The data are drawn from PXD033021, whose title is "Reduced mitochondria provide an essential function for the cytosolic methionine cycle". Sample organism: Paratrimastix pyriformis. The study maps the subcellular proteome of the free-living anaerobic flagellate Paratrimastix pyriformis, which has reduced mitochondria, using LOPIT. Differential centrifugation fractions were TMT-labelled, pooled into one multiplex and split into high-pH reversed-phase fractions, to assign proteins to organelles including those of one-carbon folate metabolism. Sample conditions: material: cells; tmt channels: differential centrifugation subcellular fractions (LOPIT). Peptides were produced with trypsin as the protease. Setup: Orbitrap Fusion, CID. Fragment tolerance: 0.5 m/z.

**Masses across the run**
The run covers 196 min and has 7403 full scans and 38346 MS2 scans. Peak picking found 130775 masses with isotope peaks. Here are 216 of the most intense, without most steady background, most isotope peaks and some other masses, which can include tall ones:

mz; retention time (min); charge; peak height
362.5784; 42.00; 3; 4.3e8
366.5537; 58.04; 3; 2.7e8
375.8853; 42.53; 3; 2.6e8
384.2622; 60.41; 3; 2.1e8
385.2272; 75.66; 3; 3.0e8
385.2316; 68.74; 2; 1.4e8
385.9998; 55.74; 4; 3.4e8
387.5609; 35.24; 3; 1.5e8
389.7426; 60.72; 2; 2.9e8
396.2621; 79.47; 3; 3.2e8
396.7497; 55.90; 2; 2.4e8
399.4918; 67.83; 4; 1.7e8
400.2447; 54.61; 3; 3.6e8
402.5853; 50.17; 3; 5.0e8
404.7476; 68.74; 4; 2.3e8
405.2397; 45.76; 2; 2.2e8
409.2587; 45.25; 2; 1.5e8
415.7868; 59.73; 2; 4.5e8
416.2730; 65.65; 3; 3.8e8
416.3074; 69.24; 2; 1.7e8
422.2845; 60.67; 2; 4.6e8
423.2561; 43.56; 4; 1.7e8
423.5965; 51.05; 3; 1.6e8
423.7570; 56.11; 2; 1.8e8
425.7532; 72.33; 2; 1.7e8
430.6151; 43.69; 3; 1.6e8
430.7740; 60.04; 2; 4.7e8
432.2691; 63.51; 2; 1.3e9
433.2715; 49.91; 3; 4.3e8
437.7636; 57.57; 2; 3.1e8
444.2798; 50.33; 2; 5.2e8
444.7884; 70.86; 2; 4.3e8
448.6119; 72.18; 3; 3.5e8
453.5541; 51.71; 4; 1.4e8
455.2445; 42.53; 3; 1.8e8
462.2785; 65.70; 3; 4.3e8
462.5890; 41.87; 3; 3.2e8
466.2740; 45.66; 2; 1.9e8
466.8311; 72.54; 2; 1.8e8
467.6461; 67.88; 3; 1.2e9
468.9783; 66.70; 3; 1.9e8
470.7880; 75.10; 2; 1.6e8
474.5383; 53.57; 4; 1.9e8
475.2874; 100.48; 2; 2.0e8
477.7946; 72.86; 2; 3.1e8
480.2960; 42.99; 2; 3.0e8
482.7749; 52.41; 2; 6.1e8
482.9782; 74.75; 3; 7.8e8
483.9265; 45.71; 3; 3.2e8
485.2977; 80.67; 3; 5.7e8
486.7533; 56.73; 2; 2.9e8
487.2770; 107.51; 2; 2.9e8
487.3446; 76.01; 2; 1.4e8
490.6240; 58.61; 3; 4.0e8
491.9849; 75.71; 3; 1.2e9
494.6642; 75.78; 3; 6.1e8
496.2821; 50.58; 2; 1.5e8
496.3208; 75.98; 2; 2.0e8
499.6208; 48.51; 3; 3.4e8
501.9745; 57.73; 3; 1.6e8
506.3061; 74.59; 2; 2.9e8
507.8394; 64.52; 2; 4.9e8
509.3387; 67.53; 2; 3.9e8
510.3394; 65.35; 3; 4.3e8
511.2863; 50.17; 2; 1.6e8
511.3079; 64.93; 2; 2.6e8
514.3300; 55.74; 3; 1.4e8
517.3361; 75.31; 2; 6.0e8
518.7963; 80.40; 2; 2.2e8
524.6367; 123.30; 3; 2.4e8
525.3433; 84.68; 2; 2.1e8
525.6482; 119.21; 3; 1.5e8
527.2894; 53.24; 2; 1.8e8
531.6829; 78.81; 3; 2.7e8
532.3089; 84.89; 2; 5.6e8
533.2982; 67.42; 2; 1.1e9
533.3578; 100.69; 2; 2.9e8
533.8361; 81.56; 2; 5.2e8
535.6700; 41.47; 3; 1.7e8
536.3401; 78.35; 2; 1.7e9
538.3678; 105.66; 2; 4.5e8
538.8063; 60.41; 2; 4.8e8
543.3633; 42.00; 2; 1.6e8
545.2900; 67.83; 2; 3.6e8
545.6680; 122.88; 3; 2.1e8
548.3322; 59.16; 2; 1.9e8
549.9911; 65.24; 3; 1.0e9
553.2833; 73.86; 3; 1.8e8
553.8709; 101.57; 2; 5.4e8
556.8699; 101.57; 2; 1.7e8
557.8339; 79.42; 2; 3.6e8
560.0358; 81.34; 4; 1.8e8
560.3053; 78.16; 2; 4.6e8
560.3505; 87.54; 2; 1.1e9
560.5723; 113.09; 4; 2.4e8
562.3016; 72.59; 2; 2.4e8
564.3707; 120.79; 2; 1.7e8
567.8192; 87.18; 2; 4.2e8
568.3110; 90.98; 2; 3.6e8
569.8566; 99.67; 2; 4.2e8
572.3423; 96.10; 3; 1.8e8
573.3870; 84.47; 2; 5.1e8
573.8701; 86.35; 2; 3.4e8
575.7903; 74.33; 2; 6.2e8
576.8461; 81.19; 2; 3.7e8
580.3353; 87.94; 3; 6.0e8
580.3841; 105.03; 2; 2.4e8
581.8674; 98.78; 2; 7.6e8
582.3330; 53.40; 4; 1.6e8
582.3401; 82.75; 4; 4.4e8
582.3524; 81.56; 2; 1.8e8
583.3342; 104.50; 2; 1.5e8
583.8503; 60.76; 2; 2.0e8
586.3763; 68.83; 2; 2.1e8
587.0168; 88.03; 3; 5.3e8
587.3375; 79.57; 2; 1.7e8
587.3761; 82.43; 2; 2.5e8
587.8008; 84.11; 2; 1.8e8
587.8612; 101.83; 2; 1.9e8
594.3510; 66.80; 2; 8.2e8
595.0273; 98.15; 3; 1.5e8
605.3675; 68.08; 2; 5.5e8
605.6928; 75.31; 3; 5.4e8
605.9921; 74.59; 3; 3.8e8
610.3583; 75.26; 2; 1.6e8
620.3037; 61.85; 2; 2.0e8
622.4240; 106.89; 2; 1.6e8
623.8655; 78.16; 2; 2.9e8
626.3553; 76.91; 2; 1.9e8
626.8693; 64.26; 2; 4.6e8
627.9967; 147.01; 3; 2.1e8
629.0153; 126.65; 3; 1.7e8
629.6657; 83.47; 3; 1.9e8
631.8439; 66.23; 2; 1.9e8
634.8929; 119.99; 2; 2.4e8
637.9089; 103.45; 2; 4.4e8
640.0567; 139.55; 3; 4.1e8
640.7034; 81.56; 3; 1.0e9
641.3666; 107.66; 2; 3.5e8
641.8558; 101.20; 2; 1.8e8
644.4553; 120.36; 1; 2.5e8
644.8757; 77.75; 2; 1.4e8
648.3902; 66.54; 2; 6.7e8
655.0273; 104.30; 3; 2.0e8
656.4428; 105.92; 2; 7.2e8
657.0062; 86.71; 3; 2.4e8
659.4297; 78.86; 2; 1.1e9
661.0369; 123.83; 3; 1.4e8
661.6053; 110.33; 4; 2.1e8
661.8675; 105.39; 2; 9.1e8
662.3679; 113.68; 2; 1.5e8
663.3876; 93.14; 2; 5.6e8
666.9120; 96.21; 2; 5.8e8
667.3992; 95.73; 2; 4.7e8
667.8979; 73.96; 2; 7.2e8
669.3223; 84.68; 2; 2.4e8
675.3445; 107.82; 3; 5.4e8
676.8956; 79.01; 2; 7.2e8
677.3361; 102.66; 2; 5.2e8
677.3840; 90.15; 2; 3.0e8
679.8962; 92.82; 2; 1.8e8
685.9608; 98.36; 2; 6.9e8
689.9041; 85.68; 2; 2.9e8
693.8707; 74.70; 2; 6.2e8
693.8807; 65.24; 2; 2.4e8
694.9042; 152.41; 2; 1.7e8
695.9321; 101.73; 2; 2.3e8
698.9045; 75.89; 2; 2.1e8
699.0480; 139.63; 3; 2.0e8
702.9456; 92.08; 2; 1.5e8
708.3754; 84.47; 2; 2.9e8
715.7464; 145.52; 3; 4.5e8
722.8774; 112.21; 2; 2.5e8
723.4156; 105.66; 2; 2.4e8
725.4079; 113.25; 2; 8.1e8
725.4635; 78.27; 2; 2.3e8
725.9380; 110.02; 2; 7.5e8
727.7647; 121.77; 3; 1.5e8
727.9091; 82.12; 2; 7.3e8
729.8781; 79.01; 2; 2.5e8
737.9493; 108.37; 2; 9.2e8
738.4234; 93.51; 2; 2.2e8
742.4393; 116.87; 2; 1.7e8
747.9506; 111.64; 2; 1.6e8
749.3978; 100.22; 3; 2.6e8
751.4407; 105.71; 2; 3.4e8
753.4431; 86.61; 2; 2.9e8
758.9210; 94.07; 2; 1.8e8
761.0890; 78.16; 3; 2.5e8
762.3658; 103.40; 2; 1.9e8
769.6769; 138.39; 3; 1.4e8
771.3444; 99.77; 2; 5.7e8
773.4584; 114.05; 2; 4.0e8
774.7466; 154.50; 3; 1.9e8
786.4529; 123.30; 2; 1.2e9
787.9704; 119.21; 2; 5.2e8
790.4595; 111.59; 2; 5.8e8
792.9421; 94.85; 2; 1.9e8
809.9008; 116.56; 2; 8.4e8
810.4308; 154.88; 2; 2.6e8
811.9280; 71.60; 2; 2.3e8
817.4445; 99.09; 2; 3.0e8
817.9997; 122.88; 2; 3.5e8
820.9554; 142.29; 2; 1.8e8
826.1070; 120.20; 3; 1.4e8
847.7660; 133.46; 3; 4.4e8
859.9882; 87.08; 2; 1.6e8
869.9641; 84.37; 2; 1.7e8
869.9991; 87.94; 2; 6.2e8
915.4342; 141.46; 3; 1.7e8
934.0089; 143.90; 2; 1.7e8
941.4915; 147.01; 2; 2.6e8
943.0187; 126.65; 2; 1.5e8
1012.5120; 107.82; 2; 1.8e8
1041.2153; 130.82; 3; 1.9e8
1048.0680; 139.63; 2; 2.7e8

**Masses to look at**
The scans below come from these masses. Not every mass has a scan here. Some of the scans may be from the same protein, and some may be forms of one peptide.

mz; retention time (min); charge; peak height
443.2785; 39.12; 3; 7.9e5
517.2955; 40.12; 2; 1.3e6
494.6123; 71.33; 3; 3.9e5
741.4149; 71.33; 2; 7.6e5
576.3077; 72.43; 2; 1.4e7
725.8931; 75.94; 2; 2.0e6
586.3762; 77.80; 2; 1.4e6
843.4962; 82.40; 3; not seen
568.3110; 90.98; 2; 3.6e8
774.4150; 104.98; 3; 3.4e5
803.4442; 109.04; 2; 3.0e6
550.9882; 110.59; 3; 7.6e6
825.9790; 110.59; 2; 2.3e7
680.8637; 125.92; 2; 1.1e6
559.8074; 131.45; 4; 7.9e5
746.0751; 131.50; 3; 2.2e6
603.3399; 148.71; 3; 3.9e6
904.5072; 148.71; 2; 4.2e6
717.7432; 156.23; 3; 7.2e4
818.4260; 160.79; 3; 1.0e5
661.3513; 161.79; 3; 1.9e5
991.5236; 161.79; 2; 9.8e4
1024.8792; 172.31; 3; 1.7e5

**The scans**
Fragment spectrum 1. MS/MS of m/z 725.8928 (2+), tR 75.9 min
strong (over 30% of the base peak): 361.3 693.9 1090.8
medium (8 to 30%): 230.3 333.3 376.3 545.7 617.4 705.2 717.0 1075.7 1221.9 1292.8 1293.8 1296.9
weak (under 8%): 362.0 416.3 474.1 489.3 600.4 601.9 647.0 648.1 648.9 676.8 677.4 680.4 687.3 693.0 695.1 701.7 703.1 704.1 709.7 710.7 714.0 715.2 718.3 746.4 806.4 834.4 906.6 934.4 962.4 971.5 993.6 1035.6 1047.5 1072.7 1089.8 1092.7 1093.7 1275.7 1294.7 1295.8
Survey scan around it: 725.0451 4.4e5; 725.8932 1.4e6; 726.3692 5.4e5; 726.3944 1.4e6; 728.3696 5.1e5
Fragment matches: a(1) at 333.3, b(1) at 361.3, y(1) at 376.3, y(2) at 489.3, y(7)(2+) at 545.7, y(3) at 617.4, b(4) at 705.2, p-18(2+) at 717.0, y(4) at 746.4, b(5) at 834.4, y(5) at 906.6, b(6) at 962.4, y(6) at 993.6, y(7)-18 at 1072.7, b(7) at 1075.7, y(7) at 1090.8
Top candidate: [TMT6plex]-MPSC[Carbamidomethyl]EQLK[TMT6plex]
Certainty: confident, 99%

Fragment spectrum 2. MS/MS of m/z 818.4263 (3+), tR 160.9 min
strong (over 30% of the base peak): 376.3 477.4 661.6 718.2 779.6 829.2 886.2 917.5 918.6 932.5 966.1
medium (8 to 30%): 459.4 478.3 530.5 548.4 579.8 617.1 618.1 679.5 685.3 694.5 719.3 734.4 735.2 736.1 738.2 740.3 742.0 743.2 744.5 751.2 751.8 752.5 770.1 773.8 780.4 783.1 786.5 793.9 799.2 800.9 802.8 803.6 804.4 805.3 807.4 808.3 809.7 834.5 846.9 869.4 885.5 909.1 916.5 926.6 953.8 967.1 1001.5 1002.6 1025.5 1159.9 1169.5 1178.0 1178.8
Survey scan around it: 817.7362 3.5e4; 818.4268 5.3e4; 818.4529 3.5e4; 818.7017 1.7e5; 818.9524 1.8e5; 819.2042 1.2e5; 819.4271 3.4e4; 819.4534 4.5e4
Fragment matches: none made
Top candidate: no peptide assigned

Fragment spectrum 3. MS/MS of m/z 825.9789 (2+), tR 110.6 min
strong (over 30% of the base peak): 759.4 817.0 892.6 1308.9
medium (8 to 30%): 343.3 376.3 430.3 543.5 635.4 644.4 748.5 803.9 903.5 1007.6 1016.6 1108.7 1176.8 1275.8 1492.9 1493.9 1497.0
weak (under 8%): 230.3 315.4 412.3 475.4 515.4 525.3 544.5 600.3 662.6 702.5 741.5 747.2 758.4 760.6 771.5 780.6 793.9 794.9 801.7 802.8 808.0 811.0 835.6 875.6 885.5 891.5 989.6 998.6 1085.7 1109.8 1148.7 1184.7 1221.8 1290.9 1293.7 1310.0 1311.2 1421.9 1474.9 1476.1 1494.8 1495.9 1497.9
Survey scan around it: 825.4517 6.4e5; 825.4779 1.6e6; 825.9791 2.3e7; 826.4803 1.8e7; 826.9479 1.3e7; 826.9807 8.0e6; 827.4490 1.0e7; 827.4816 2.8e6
Fragment matches: a(1) at 315.4, b(1) at 343.3, y(1) at 376.3, b(2)-18 at 412.3, b(2) at 430.3, y(2) at 475.4, a(3) at 515.4, b(3)-18 at 525.3, b(3) at 543.5, b(3) iso1 at 544.5, y(3) at 635.4, b(4) at 644.4, b(5)-18 at 741.5, y(4) at 748.5, b(5) at 759.4, b(5) iso1 at 760.6, p-18(2+) at 817.0, y(5) at 835.6, b(7)-18 at 885.5, y(6) at 892.6, b(7) at 903.5, y(7)-18 at 989.6, b(8)-18 at 998.6, y(7) at 1007.6, b(8) at 1016.6, y(8) at 1108.7, y(8) iso1 at 1109.8, b(9) at 1176.8, y(9) at 1221.8, b(10) at 1275.8, y(10) at 1308.9, y(10) iso1 at 1310.0
Top candidate: [TMT6plex]-ISLTDGSLC[Carbamidomethyl]VK[TMT6plex]
Certainty: confident, 99%

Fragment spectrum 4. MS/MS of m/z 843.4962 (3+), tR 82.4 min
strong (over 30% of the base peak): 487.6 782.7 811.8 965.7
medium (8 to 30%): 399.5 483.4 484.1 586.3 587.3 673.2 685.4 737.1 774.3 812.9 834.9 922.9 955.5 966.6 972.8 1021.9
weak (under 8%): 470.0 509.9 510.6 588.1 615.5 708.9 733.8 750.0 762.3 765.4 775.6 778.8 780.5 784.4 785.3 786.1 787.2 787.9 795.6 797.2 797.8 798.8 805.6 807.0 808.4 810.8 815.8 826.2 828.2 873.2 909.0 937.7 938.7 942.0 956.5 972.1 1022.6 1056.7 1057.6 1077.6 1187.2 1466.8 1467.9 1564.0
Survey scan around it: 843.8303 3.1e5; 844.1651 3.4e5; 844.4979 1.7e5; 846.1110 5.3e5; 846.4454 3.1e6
Fragment matches: b(3)(2+) at 399.5, b(5)(2+) at 483.4, y(5) at 586.3, b(1) at 587.3, b(9)(2+) at 673.2, y(6) at 685.4, y(14)(2+) at 733.8, b(10)(2+) at 737.1, b(3)-17 at 780.5, y(15)(2+) at 782.7, y(7) at 784.4, y(7) iso1 at 785.3, b(12)-18(2+) at 807.0, b(13)(2+) at 873.2, y(18)(2+) or b(14)(2+) at 922.9, y(9) at 955.5, y(9) iso1 at 956.5, b(5) at 965.7, b(5) iso1 at 966.6, b(16)(2+) at 1021.9, y(14) at 1466.8, y(14) iso1 at 1467.9, y(15) at 1564.0
Top candidate: [TMT6plex]-K[TMT6plex]PLPAPPGQQTGNVVVPQSR
Certainty: confident, 99%

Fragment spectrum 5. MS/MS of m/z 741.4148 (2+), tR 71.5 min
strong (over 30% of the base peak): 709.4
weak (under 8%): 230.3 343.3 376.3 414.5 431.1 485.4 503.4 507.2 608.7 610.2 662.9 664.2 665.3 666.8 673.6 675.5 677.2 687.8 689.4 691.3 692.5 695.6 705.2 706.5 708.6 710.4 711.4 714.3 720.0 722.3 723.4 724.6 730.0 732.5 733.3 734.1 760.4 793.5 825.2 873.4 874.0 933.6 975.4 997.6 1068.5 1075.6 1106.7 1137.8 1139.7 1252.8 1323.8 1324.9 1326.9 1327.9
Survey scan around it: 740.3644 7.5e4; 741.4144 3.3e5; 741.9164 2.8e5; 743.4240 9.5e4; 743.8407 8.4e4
Fragment matches: b(1) at 343.3, y(4) at 665.3
Top candidate: [TMT6plex]-LAAGM[Oxidation]AGSAMK[TMT6plex]
Certainty: probable, 90%

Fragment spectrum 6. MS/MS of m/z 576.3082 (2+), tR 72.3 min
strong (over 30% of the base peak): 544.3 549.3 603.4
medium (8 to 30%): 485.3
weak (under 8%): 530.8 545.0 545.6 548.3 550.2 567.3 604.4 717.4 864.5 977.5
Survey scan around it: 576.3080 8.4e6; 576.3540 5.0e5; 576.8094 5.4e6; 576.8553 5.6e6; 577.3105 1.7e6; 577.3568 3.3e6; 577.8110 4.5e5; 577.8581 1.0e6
Fragment matches: b(3) at 549.3, b(3) iso1 at 550.2, p-18(2+) at 567.3, y(5) at 603.4, y(5) iso1 at 604.4, b(5) at 717.4, b(6) at 864.5, b(7) at 977.5
Top candidate: [TMT6plex]-GM[Oxidation]DPAFLR
Certainty: confident, 99%

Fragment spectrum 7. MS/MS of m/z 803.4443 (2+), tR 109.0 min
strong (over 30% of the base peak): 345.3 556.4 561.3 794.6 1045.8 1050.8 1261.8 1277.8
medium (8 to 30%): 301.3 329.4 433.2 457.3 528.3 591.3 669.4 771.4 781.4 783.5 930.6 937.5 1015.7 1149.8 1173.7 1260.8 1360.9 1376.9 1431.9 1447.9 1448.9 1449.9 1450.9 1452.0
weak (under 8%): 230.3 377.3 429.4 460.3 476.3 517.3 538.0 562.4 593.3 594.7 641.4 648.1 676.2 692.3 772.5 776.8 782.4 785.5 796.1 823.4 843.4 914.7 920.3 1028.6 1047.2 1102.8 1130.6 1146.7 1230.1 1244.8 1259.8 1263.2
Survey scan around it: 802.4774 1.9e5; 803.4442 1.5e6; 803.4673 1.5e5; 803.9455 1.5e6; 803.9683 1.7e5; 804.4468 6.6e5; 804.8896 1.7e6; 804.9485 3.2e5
Fragment matches: a(1) at 301.3, b(1) at 329.4, y(3) at 345.3, a(2) at 429.4, b(2) at 457.3, y(4) at 460.3, a(3) at 528.3, b(3) at 556.4, y(5) at 561.3, y(5) iso1 at 562.4, b(4) at 669.4, y(6) at 676.2, b(5) at 783.5, p-18(2+) at 794.6, y(7) at 823.4, b(6) at 930.6, y(8) at 937.5, b(7)-17 at 1028.6, b(7) at 1045.8, y(9) at 1050.8, b(8) at 1146.7, y(10) at 1149.8, b(9)-17 at 1244.8, y(11)-18 at 1259.8, y(11)-17 at 1260.8, b(9) at 1261.8, y(11) at 1277.8, b(10) at 1360.9, b(11) at 1431.9
Top candidate: [TMT6plex]-VQVINFDTDVAR
Certainty: confident, 99%

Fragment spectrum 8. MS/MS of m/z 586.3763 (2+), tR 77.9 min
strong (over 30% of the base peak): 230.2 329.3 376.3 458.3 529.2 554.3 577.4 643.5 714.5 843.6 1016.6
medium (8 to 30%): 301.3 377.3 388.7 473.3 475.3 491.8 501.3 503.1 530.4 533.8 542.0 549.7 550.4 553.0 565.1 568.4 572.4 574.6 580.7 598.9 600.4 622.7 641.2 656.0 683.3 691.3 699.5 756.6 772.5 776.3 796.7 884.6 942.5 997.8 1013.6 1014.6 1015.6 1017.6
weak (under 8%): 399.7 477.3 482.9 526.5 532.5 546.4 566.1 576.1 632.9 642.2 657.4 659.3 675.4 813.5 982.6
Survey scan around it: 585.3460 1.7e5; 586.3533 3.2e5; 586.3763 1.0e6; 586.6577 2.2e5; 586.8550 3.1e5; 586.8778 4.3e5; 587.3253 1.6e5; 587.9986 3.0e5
Fragment matches: a(1) at 301.3, b(1) at 329.3, y(1) at 376.3, y(1) iso1 at 377.3, b(2) at 458.3, a(3) at 501.3, b(3) at 529.2, b(3) iso1 at 530.4, y(3) at 546.4, p-18(2+) at 577.4, y(4) at 643.5, b(5) at 683.3, y(5) at 714.5, y(6) at 843.6
Top candidate: [TMT6plex]-VEAPGLK[TMT6plex]
Certainty: likely, 75%
Runners-up: [TMT6plex]-VEAAVPK[TMT6plex] [unlikely, 5%]

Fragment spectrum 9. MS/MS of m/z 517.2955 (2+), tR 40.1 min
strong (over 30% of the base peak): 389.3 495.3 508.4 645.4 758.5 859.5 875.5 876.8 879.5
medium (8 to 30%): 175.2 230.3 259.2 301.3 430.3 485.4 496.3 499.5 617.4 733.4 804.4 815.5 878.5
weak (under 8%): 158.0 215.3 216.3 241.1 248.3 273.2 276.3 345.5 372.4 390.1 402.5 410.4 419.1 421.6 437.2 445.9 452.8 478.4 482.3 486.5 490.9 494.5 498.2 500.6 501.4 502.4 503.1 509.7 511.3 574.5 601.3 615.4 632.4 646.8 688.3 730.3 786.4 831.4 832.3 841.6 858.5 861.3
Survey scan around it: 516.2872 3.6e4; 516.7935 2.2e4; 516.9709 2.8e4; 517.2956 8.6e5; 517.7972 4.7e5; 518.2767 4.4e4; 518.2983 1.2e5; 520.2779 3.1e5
Fragment matches: y(1) at 175.2, y(2)-17 at 259.2, a(1) at 273.2, y(2) at 276.3, b(1) at 301.3, y(3) at 389.3, y(3) iso1 at 390.1, b(2) at 402.5, p-18(2+) at 508.4, y(5)-17 at 615.4, a(4) at 617.4, y(5) at 632.4, b(4) at 645.4, y(6) at 733.4, b(5) at 758.5, b(6)-18 at 841.6, b(6) at 859.5
Top candidate: [TMT6plex]-ATQDLTR
Certainty: likely, 75%

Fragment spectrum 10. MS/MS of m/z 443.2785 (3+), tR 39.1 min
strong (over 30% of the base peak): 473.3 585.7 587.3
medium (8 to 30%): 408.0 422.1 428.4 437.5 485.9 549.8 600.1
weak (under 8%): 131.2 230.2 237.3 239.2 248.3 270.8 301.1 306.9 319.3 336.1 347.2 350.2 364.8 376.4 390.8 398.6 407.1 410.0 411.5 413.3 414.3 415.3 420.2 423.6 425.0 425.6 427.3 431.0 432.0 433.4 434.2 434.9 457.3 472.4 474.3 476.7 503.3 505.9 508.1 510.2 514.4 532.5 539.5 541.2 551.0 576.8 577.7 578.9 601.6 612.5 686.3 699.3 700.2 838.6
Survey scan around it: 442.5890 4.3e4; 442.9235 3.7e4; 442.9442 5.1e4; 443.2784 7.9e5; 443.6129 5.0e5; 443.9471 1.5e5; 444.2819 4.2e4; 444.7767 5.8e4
Fragment matches: b(1) at 301.1, y(4)(2+) at 364.8, y(1) at 376.4, b(2) at 415.3, y(5)(2+) at 422.1, b(6)(2+) at 428.4, p-18(3+) at 437.5, y(2) at 473.3, y(2) iso1 at 474.3, y(7)(2+) at 514.4, b(4) at 600.1, y(3)-17 at 612.5, b(5) at 699.3, b(5) iso1 at 700.2
Top candidate: [TMT6plex]-ANANVRPK[TMT6plex]
Certainty: probable, 95%

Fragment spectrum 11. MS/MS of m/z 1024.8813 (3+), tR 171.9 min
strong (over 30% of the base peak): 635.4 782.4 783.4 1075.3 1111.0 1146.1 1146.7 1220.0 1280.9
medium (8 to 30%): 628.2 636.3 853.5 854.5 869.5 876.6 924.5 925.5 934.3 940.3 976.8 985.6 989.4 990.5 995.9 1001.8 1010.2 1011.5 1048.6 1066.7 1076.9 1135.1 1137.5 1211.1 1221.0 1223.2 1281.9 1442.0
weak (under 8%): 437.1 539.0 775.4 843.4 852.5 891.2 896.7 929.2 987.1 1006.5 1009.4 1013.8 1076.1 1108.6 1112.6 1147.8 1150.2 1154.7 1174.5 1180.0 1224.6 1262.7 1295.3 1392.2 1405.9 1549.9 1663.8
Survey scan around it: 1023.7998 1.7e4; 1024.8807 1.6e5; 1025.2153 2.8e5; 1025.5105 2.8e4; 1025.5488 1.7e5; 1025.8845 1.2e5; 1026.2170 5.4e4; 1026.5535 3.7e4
Fragment matches: y(3) at 437.1, y(5) at 635.4, y(5) iso1 at 636.3, y(6) at 782.4, y(6) iso1 at 783.4, b(15)-18(2+) at 852.5, y(7) at 853.5, b(6) at 876.6, y(8) at 924.5, a(8) at 1048.6, b(19)(2+) at 1075.3, y(10) at 1108.6, b(20)(2+) at 1111.0, b(21)(2+) at 1146.1, b(22)(2+) at 1220.0, y(23)(2+) at 1223.2, b(10)-18 at 1262.7, b(10) at 1280.9, b(10) iso1 at 1281.9, b(13) at 1549.9
Top candidate: [TMT6plex]-STPIFTISGFPTATAQDALAAFPTYVR
Certainty: confident, 99%

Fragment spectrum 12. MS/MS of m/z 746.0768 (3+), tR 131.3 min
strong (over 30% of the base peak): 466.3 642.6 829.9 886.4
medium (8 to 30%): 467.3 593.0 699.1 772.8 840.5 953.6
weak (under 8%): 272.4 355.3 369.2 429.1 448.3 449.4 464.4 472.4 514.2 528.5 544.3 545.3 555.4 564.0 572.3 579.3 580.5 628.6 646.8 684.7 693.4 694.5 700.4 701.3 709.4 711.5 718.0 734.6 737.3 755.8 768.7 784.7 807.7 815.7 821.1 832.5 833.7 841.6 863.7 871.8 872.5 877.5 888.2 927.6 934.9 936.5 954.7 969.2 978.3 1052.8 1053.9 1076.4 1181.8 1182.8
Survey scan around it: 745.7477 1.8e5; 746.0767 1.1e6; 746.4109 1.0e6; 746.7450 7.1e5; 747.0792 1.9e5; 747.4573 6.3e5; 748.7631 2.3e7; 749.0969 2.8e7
Fragment matches: b(4)(2+) at 355.3, y(3) at 369.2, b(6)(2+) at 464.4, y(4) at 466.3, y(4) iso1 at 467.3, a(3) at 544.3, b(3) at 572.3, y(5) at 579.3, y(5) iso1 at 580.5, b(8)(2+) at 593.0, b(9)(2+) at 642.6, y(6) at 693.4, y(6) iso1 at 694.5, b(10)(2+) at 699.1, b(4) at 709.4, b(11)(2+) at 772.8, b(12)(2+) at 829.9, y(7) at 840.5, y(7) iso1 at 841.6, b(13)(2+) at 886.4, b(6) at 927.6, y(8) at 953.6, y(8) iso1 at 954.7, y(9) at 1052.8, y(10) at 1181.8
Top candidate: [TMT6plex]-NLDHFAQEVIFNIPPPR
Certainty: confident, 99%

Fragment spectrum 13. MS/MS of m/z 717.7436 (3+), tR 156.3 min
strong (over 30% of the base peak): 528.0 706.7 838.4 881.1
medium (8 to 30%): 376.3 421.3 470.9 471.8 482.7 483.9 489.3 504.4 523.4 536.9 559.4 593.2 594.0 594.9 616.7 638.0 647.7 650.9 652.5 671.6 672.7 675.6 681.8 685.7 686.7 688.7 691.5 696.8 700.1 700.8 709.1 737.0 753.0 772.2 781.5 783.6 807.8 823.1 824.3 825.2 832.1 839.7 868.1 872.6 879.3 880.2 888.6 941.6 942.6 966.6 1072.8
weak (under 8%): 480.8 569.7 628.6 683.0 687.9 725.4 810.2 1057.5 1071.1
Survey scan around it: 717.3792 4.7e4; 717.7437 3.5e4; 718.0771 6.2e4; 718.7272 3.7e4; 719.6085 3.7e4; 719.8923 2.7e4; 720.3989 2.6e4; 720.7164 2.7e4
Fragment matches: y(1) at 376.3, b(7)(2+) at 480.8, y(2) at 523.4, b(8)-18(2+) at 528.0, b(8)(2+) at 536.9, y(3) at 652.5, b(5) at 725.4, y(4) at 781.5, y(5) at 838.4, b(6) at 872.6, b(14)(2+) at 888.6, y(6) at 966.6, b(8) at 1072.8
Top candidate: [TMT6plex]-IAPTIFSILQGEEM[Oxidation]K[TMT6plex]
Certainty: confident, 99%

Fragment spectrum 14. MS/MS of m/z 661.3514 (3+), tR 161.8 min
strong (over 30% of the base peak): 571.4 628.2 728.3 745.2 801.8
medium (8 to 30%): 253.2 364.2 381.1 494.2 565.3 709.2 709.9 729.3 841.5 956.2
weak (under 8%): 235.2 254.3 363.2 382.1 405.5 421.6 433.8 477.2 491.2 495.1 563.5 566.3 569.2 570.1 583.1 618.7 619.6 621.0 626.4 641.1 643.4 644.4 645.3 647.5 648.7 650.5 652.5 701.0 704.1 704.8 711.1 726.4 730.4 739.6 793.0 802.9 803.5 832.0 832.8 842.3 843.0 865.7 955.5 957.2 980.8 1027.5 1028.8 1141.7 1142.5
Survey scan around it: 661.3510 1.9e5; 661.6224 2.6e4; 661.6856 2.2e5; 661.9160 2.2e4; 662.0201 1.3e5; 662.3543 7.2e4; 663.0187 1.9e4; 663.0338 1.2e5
Fragment matches: y(2)-18 at 235.2, y(2) at 253.2, y(3)-18 at 363.2, y(3)-17 at 364.2, y(3) at 381.1, y(3) iso1 at 382.1, y(4)-17 at 477.2, y(4) at 494.2, b(3) at 563.5, y(5) at 565.3, y(5) iso1 at 566.3, b(7)(2+) at 571.4, b(8)(2+) at 628.2, b(9)(2+) at 709.2, b(4) at 726.4, y(6) at 728.3, b(10)(2+) at 745.2, b(11)(2+) at 801.8, y(7) at 841.5, y(7) iso1 at 842.3, b(6) at 955.5, y(8) at 1027.5, b(7) at 1141.7
Top candidate: [TMT6plex]-VFSYTQWLYAIQPH
Certainty: confident, 99%

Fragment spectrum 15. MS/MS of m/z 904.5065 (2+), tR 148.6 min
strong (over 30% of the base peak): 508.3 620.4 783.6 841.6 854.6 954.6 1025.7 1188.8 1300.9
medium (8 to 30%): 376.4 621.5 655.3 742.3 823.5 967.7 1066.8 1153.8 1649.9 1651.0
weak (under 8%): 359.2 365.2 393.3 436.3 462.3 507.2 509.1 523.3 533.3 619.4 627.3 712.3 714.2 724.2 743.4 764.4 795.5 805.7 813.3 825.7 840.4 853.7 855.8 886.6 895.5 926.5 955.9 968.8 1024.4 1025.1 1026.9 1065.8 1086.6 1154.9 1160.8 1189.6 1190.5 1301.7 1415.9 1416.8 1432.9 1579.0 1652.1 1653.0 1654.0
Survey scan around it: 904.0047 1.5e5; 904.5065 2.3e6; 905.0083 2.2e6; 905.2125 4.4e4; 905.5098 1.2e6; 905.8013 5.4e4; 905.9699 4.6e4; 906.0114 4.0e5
Fragment matches: y(1) at 376.4, b(1) at 393.3, b(2) at 508.3, b(2) iso1 at 509.1, y(2) at 523.3, y(3) at 620.4, y(3) iso1 at 621.5, a(3) at 627.3, b(3) at 655.3, b(4) at 742.3, b(4) iso1 at 743.4, y(4) at 783.6, b(5)-18 at 823.5, b(5) at 841.6, y(5) at 854.6, a(6) at 926.5, b(6) at 954.6, y(6) at 967.7, y(6) iso1 at 968.8, b(7) at 1025.7, y(7) at 1066.8, y(8) at 1153.8, y(8) iso1 at 1154.9, b(8) at 1188.8, b(8) iso1 at 1189.6, y(9) at 1300.9, y(9) iso1 at 1301.7, y(10) at 1415.9, y(10) iso1 at 1416.8, b(10) at 1432.9
Top candidate: [TMT6plex]-YDFSVLAYPFK[TMT6plex]
Certainty: confident, 99%

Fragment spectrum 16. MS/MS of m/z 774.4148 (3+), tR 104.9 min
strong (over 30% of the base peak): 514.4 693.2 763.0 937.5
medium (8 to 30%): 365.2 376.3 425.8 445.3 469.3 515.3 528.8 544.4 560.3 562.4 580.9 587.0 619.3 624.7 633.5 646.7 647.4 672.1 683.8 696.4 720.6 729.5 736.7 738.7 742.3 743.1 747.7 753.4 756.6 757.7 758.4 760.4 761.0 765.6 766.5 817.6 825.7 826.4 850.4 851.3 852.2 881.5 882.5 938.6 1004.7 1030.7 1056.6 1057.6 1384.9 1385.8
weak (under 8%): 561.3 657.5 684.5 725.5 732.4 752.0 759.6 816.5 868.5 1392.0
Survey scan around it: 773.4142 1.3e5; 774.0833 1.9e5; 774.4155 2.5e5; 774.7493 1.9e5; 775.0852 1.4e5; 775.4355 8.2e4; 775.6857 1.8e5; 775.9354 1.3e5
Fragment matches: b(4) at 514.4, b(4) iso1 at 515.3, y(9)(2+) at 528.8, b(12)-18(2+) at 580.9, y(5) at 619.3, b(13)(2+) at 633.5, y(13)(2+) at 693.2, b(15)-18(2+) at 729.5, y(6) at 732.4, y(14)(2+) at 736.7, b(15)(2+) at 738.7, y(15)-18(2+) at 763.0, b(8) at 850.4, b(17)(2+) at 852.2, b(9) at 937.5, b(9) iso1 at 938.6, y(9) at 1056.6, y(9) iso1 at 1057.6
Top candidate: [TMT6plex]-GAGVPPAASPSGSPINIDSEIR
Certainty: probable, 90%

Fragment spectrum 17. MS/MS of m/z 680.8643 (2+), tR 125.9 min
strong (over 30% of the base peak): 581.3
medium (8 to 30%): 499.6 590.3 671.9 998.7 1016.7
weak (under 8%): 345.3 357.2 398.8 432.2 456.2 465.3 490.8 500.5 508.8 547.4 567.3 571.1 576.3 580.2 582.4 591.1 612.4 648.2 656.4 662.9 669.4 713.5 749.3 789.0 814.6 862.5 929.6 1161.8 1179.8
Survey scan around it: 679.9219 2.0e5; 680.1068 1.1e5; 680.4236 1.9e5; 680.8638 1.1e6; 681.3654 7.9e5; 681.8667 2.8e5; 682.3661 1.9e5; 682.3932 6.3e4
Fragment matches: y(2) at 345.3, y(3) at 432.2, b(3) at 499.6, b(3) iso1 at 500.5, b(4) at 612.4, y(5) at 648.2, p-18(2+) at 671.9, b(5) at 713.5, y(6) at 749.3, b(6) at 814.6, y(7) at 862.5, b(7) at 929.6, b(8)-18 at 998.7, b(8) at 1016.7, b(9) at 1179.8
Top candidate: [TMT6plex]-VAVLTTDSYY
Certainty: confident, 99%

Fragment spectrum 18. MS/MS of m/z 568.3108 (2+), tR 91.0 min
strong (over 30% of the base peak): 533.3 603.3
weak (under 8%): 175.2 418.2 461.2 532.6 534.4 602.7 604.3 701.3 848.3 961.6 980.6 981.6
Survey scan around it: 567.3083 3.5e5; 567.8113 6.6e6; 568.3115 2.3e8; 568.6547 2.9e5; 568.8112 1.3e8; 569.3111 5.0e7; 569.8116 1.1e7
Against scan 6, this peptide measures about 15.99 Da lighter. Shared peaks include scan 6's y(5). Moved by the same mass: scan 6's b(3) to 533.3, b(5) to 701.3, b(6) to 848.3, b(7) to 961.6.
Fragment matches: y(1) at 175.2, b(3) at 533.3, b(3) iso1 at 534.4, y(5) at 603.3, y(5) iso1 at 604.3, b(5) at 701.3, b(6) at 848.3, b(7) at 961.6
Top candidate: [TMT6plex]-GMDPAFLR
Certainty: confident, 98%

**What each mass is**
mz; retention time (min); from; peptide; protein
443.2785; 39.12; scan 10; [TMT6plex]-ANANVRPK[TMT6plex]; DUF214 family protein (A0ABQ8UV89)
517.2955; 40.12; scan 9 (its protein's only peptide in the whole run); [TMT6plex]-ATQDLTR (uncertain); Uncharacterized protein (A0ABQ8UC85), if the peptide is right (rests on one peptide)
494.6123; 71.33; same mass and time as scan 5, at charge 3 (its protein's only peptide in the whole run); [TMT6plex]-LAAGM[Oxidation]AGSAMK[TMT6plex]; Secretory carrier membrane protein (A0ABQ8UYY1) (rests on one peptide)
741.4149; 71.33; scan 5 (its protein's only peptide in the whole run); [TMT6plex]-LAAGM[Oxidation]AGSAMK[TMT6plex]; Secretory carrier membrane protein (A0ABQ8UYY1) (rests on one peptide)
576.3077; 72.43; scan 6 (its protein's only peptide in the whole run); [TMT6plex]-GM[Oxidation]DPAFLR; 60S ribosomal protein L29 (A0ABQ8UAC0) (rests on one peptide)
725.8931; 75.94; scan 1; [TMT6plex]-MPSC[Carbamidomethyl]EQLK[TMT6plex]; DnaJ subfamily B member 14 (A0ABQ8UPD2)
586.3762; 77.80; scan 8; [TMT6plex]-VEAPGLK[TMT6plex] (uncertain); -
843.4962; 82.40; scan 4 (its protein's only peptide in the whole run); [TMT6plex]-K[TMT6plex]PLPAPPGQQTGNVVVPQSR; Cytoplasmic dynein 2 heavy chain 1 (A0ABQ8UF30) (rests on one peptide)
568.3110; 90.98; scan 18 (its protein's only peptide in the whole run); [TMT6plex]-GMDPAFLR; 60S ribosomal protein L29 (A0ABQ8UAC0) (rests on one peptide)
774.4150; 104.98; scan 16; [TMT6plex]-GAGVPPAASPSGSPINIDSEIR; DnaJ subfamily B member 14 (A0ABQ8UPD2)
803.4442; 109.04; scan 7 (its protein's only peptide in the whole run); [TMT6plex]-VQVINFDTDVAR; Xanthine and CO dehydrogenases maturation factor (A0ABQ8UF04) (rests on one peptide)
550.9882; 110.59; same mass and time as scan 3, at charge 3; [TMT6plex]-ISLTDGSLC[Carbamidomethyl]VK[TMT6plex]; Amino acid abc transporter (A0ABQ8UC25)
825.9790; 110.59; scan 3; [TMT6plex]-ISLTDGSLC[Carbamidomethyl]VK[TMT6plex]; Amino acid abc transporter (A0ABQ8UC25)
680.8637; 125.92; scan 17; [TMT6plex]-VAVLTTDSYY; Amino acid abc transporter (A0ABQ8UC25)
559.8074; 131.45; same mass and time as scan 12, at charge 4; [TMT6plex]-NLDHFAQEVIFNIPPPR; DUF214 family protein (A0ABQ8UV89)
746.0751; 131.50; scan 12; [TMT6plex]-NLDHFAQEVIFNIPPPR; DUF214 family protein (A0ABQ8UV89)
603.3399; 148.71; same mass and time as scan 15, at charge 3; [TMT6plex]-YDFSVLAYPFK[TMT6plex]; DUF214 family protein (A0ABQ8UV89)
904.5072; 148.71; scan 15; [TMT6plex]-YDFSVLAYPFK[TMT6plex]; DUF214 family protein (A0ABQ8UV89)
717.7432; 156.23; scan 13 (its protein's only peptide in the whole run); [TMT6plex]-IAPTIFSILQGEEM[Oxidation]K[TMT6plex]; Radial spoke protein 7 (A0ABQ8UDY9) (rests on one peptide)
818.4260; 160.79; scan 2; unknown; -
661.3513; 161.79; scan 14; [TMT6plex]-VFSYTQWLYAIQPH; DUF214 family protein (A0ABQ8UV89)
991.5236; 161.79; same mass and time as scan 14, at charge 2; [TMT6plex]-VFSYTQWLYAIQPH; DUF214 family protein (A0ABQ8UV89)
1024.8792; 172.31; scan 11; [TMT6plex]-STPIFTISGFPTATAQDALAAFPTYVR; DUF214 family protein (A0ABQ8UV89)

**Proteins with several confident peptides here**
- Scans 1 and 16: 2 peptides of DnaJ subfamily B member 14 (PAPYR_2472, A0ABQ8UPD2). These scans cover residues 5-26 and 321-328 of its 333 residues.
- Scans 3 and 17: 2 peptides of Amino acid abc transporter (PAPYR_7863, A0ABQ8UC25). These scans cover residues 265-275 and 307-316 of its 351 residues.
- Scans 10, 11, 12, 14 and 15: 5 peptides of DUF214 family protein (PAPYR_256, A0ABQ8UV89). These scans cover residues 22-29, 134-144, 337-353, 840-853 and 975-1001 of its 1242 residues.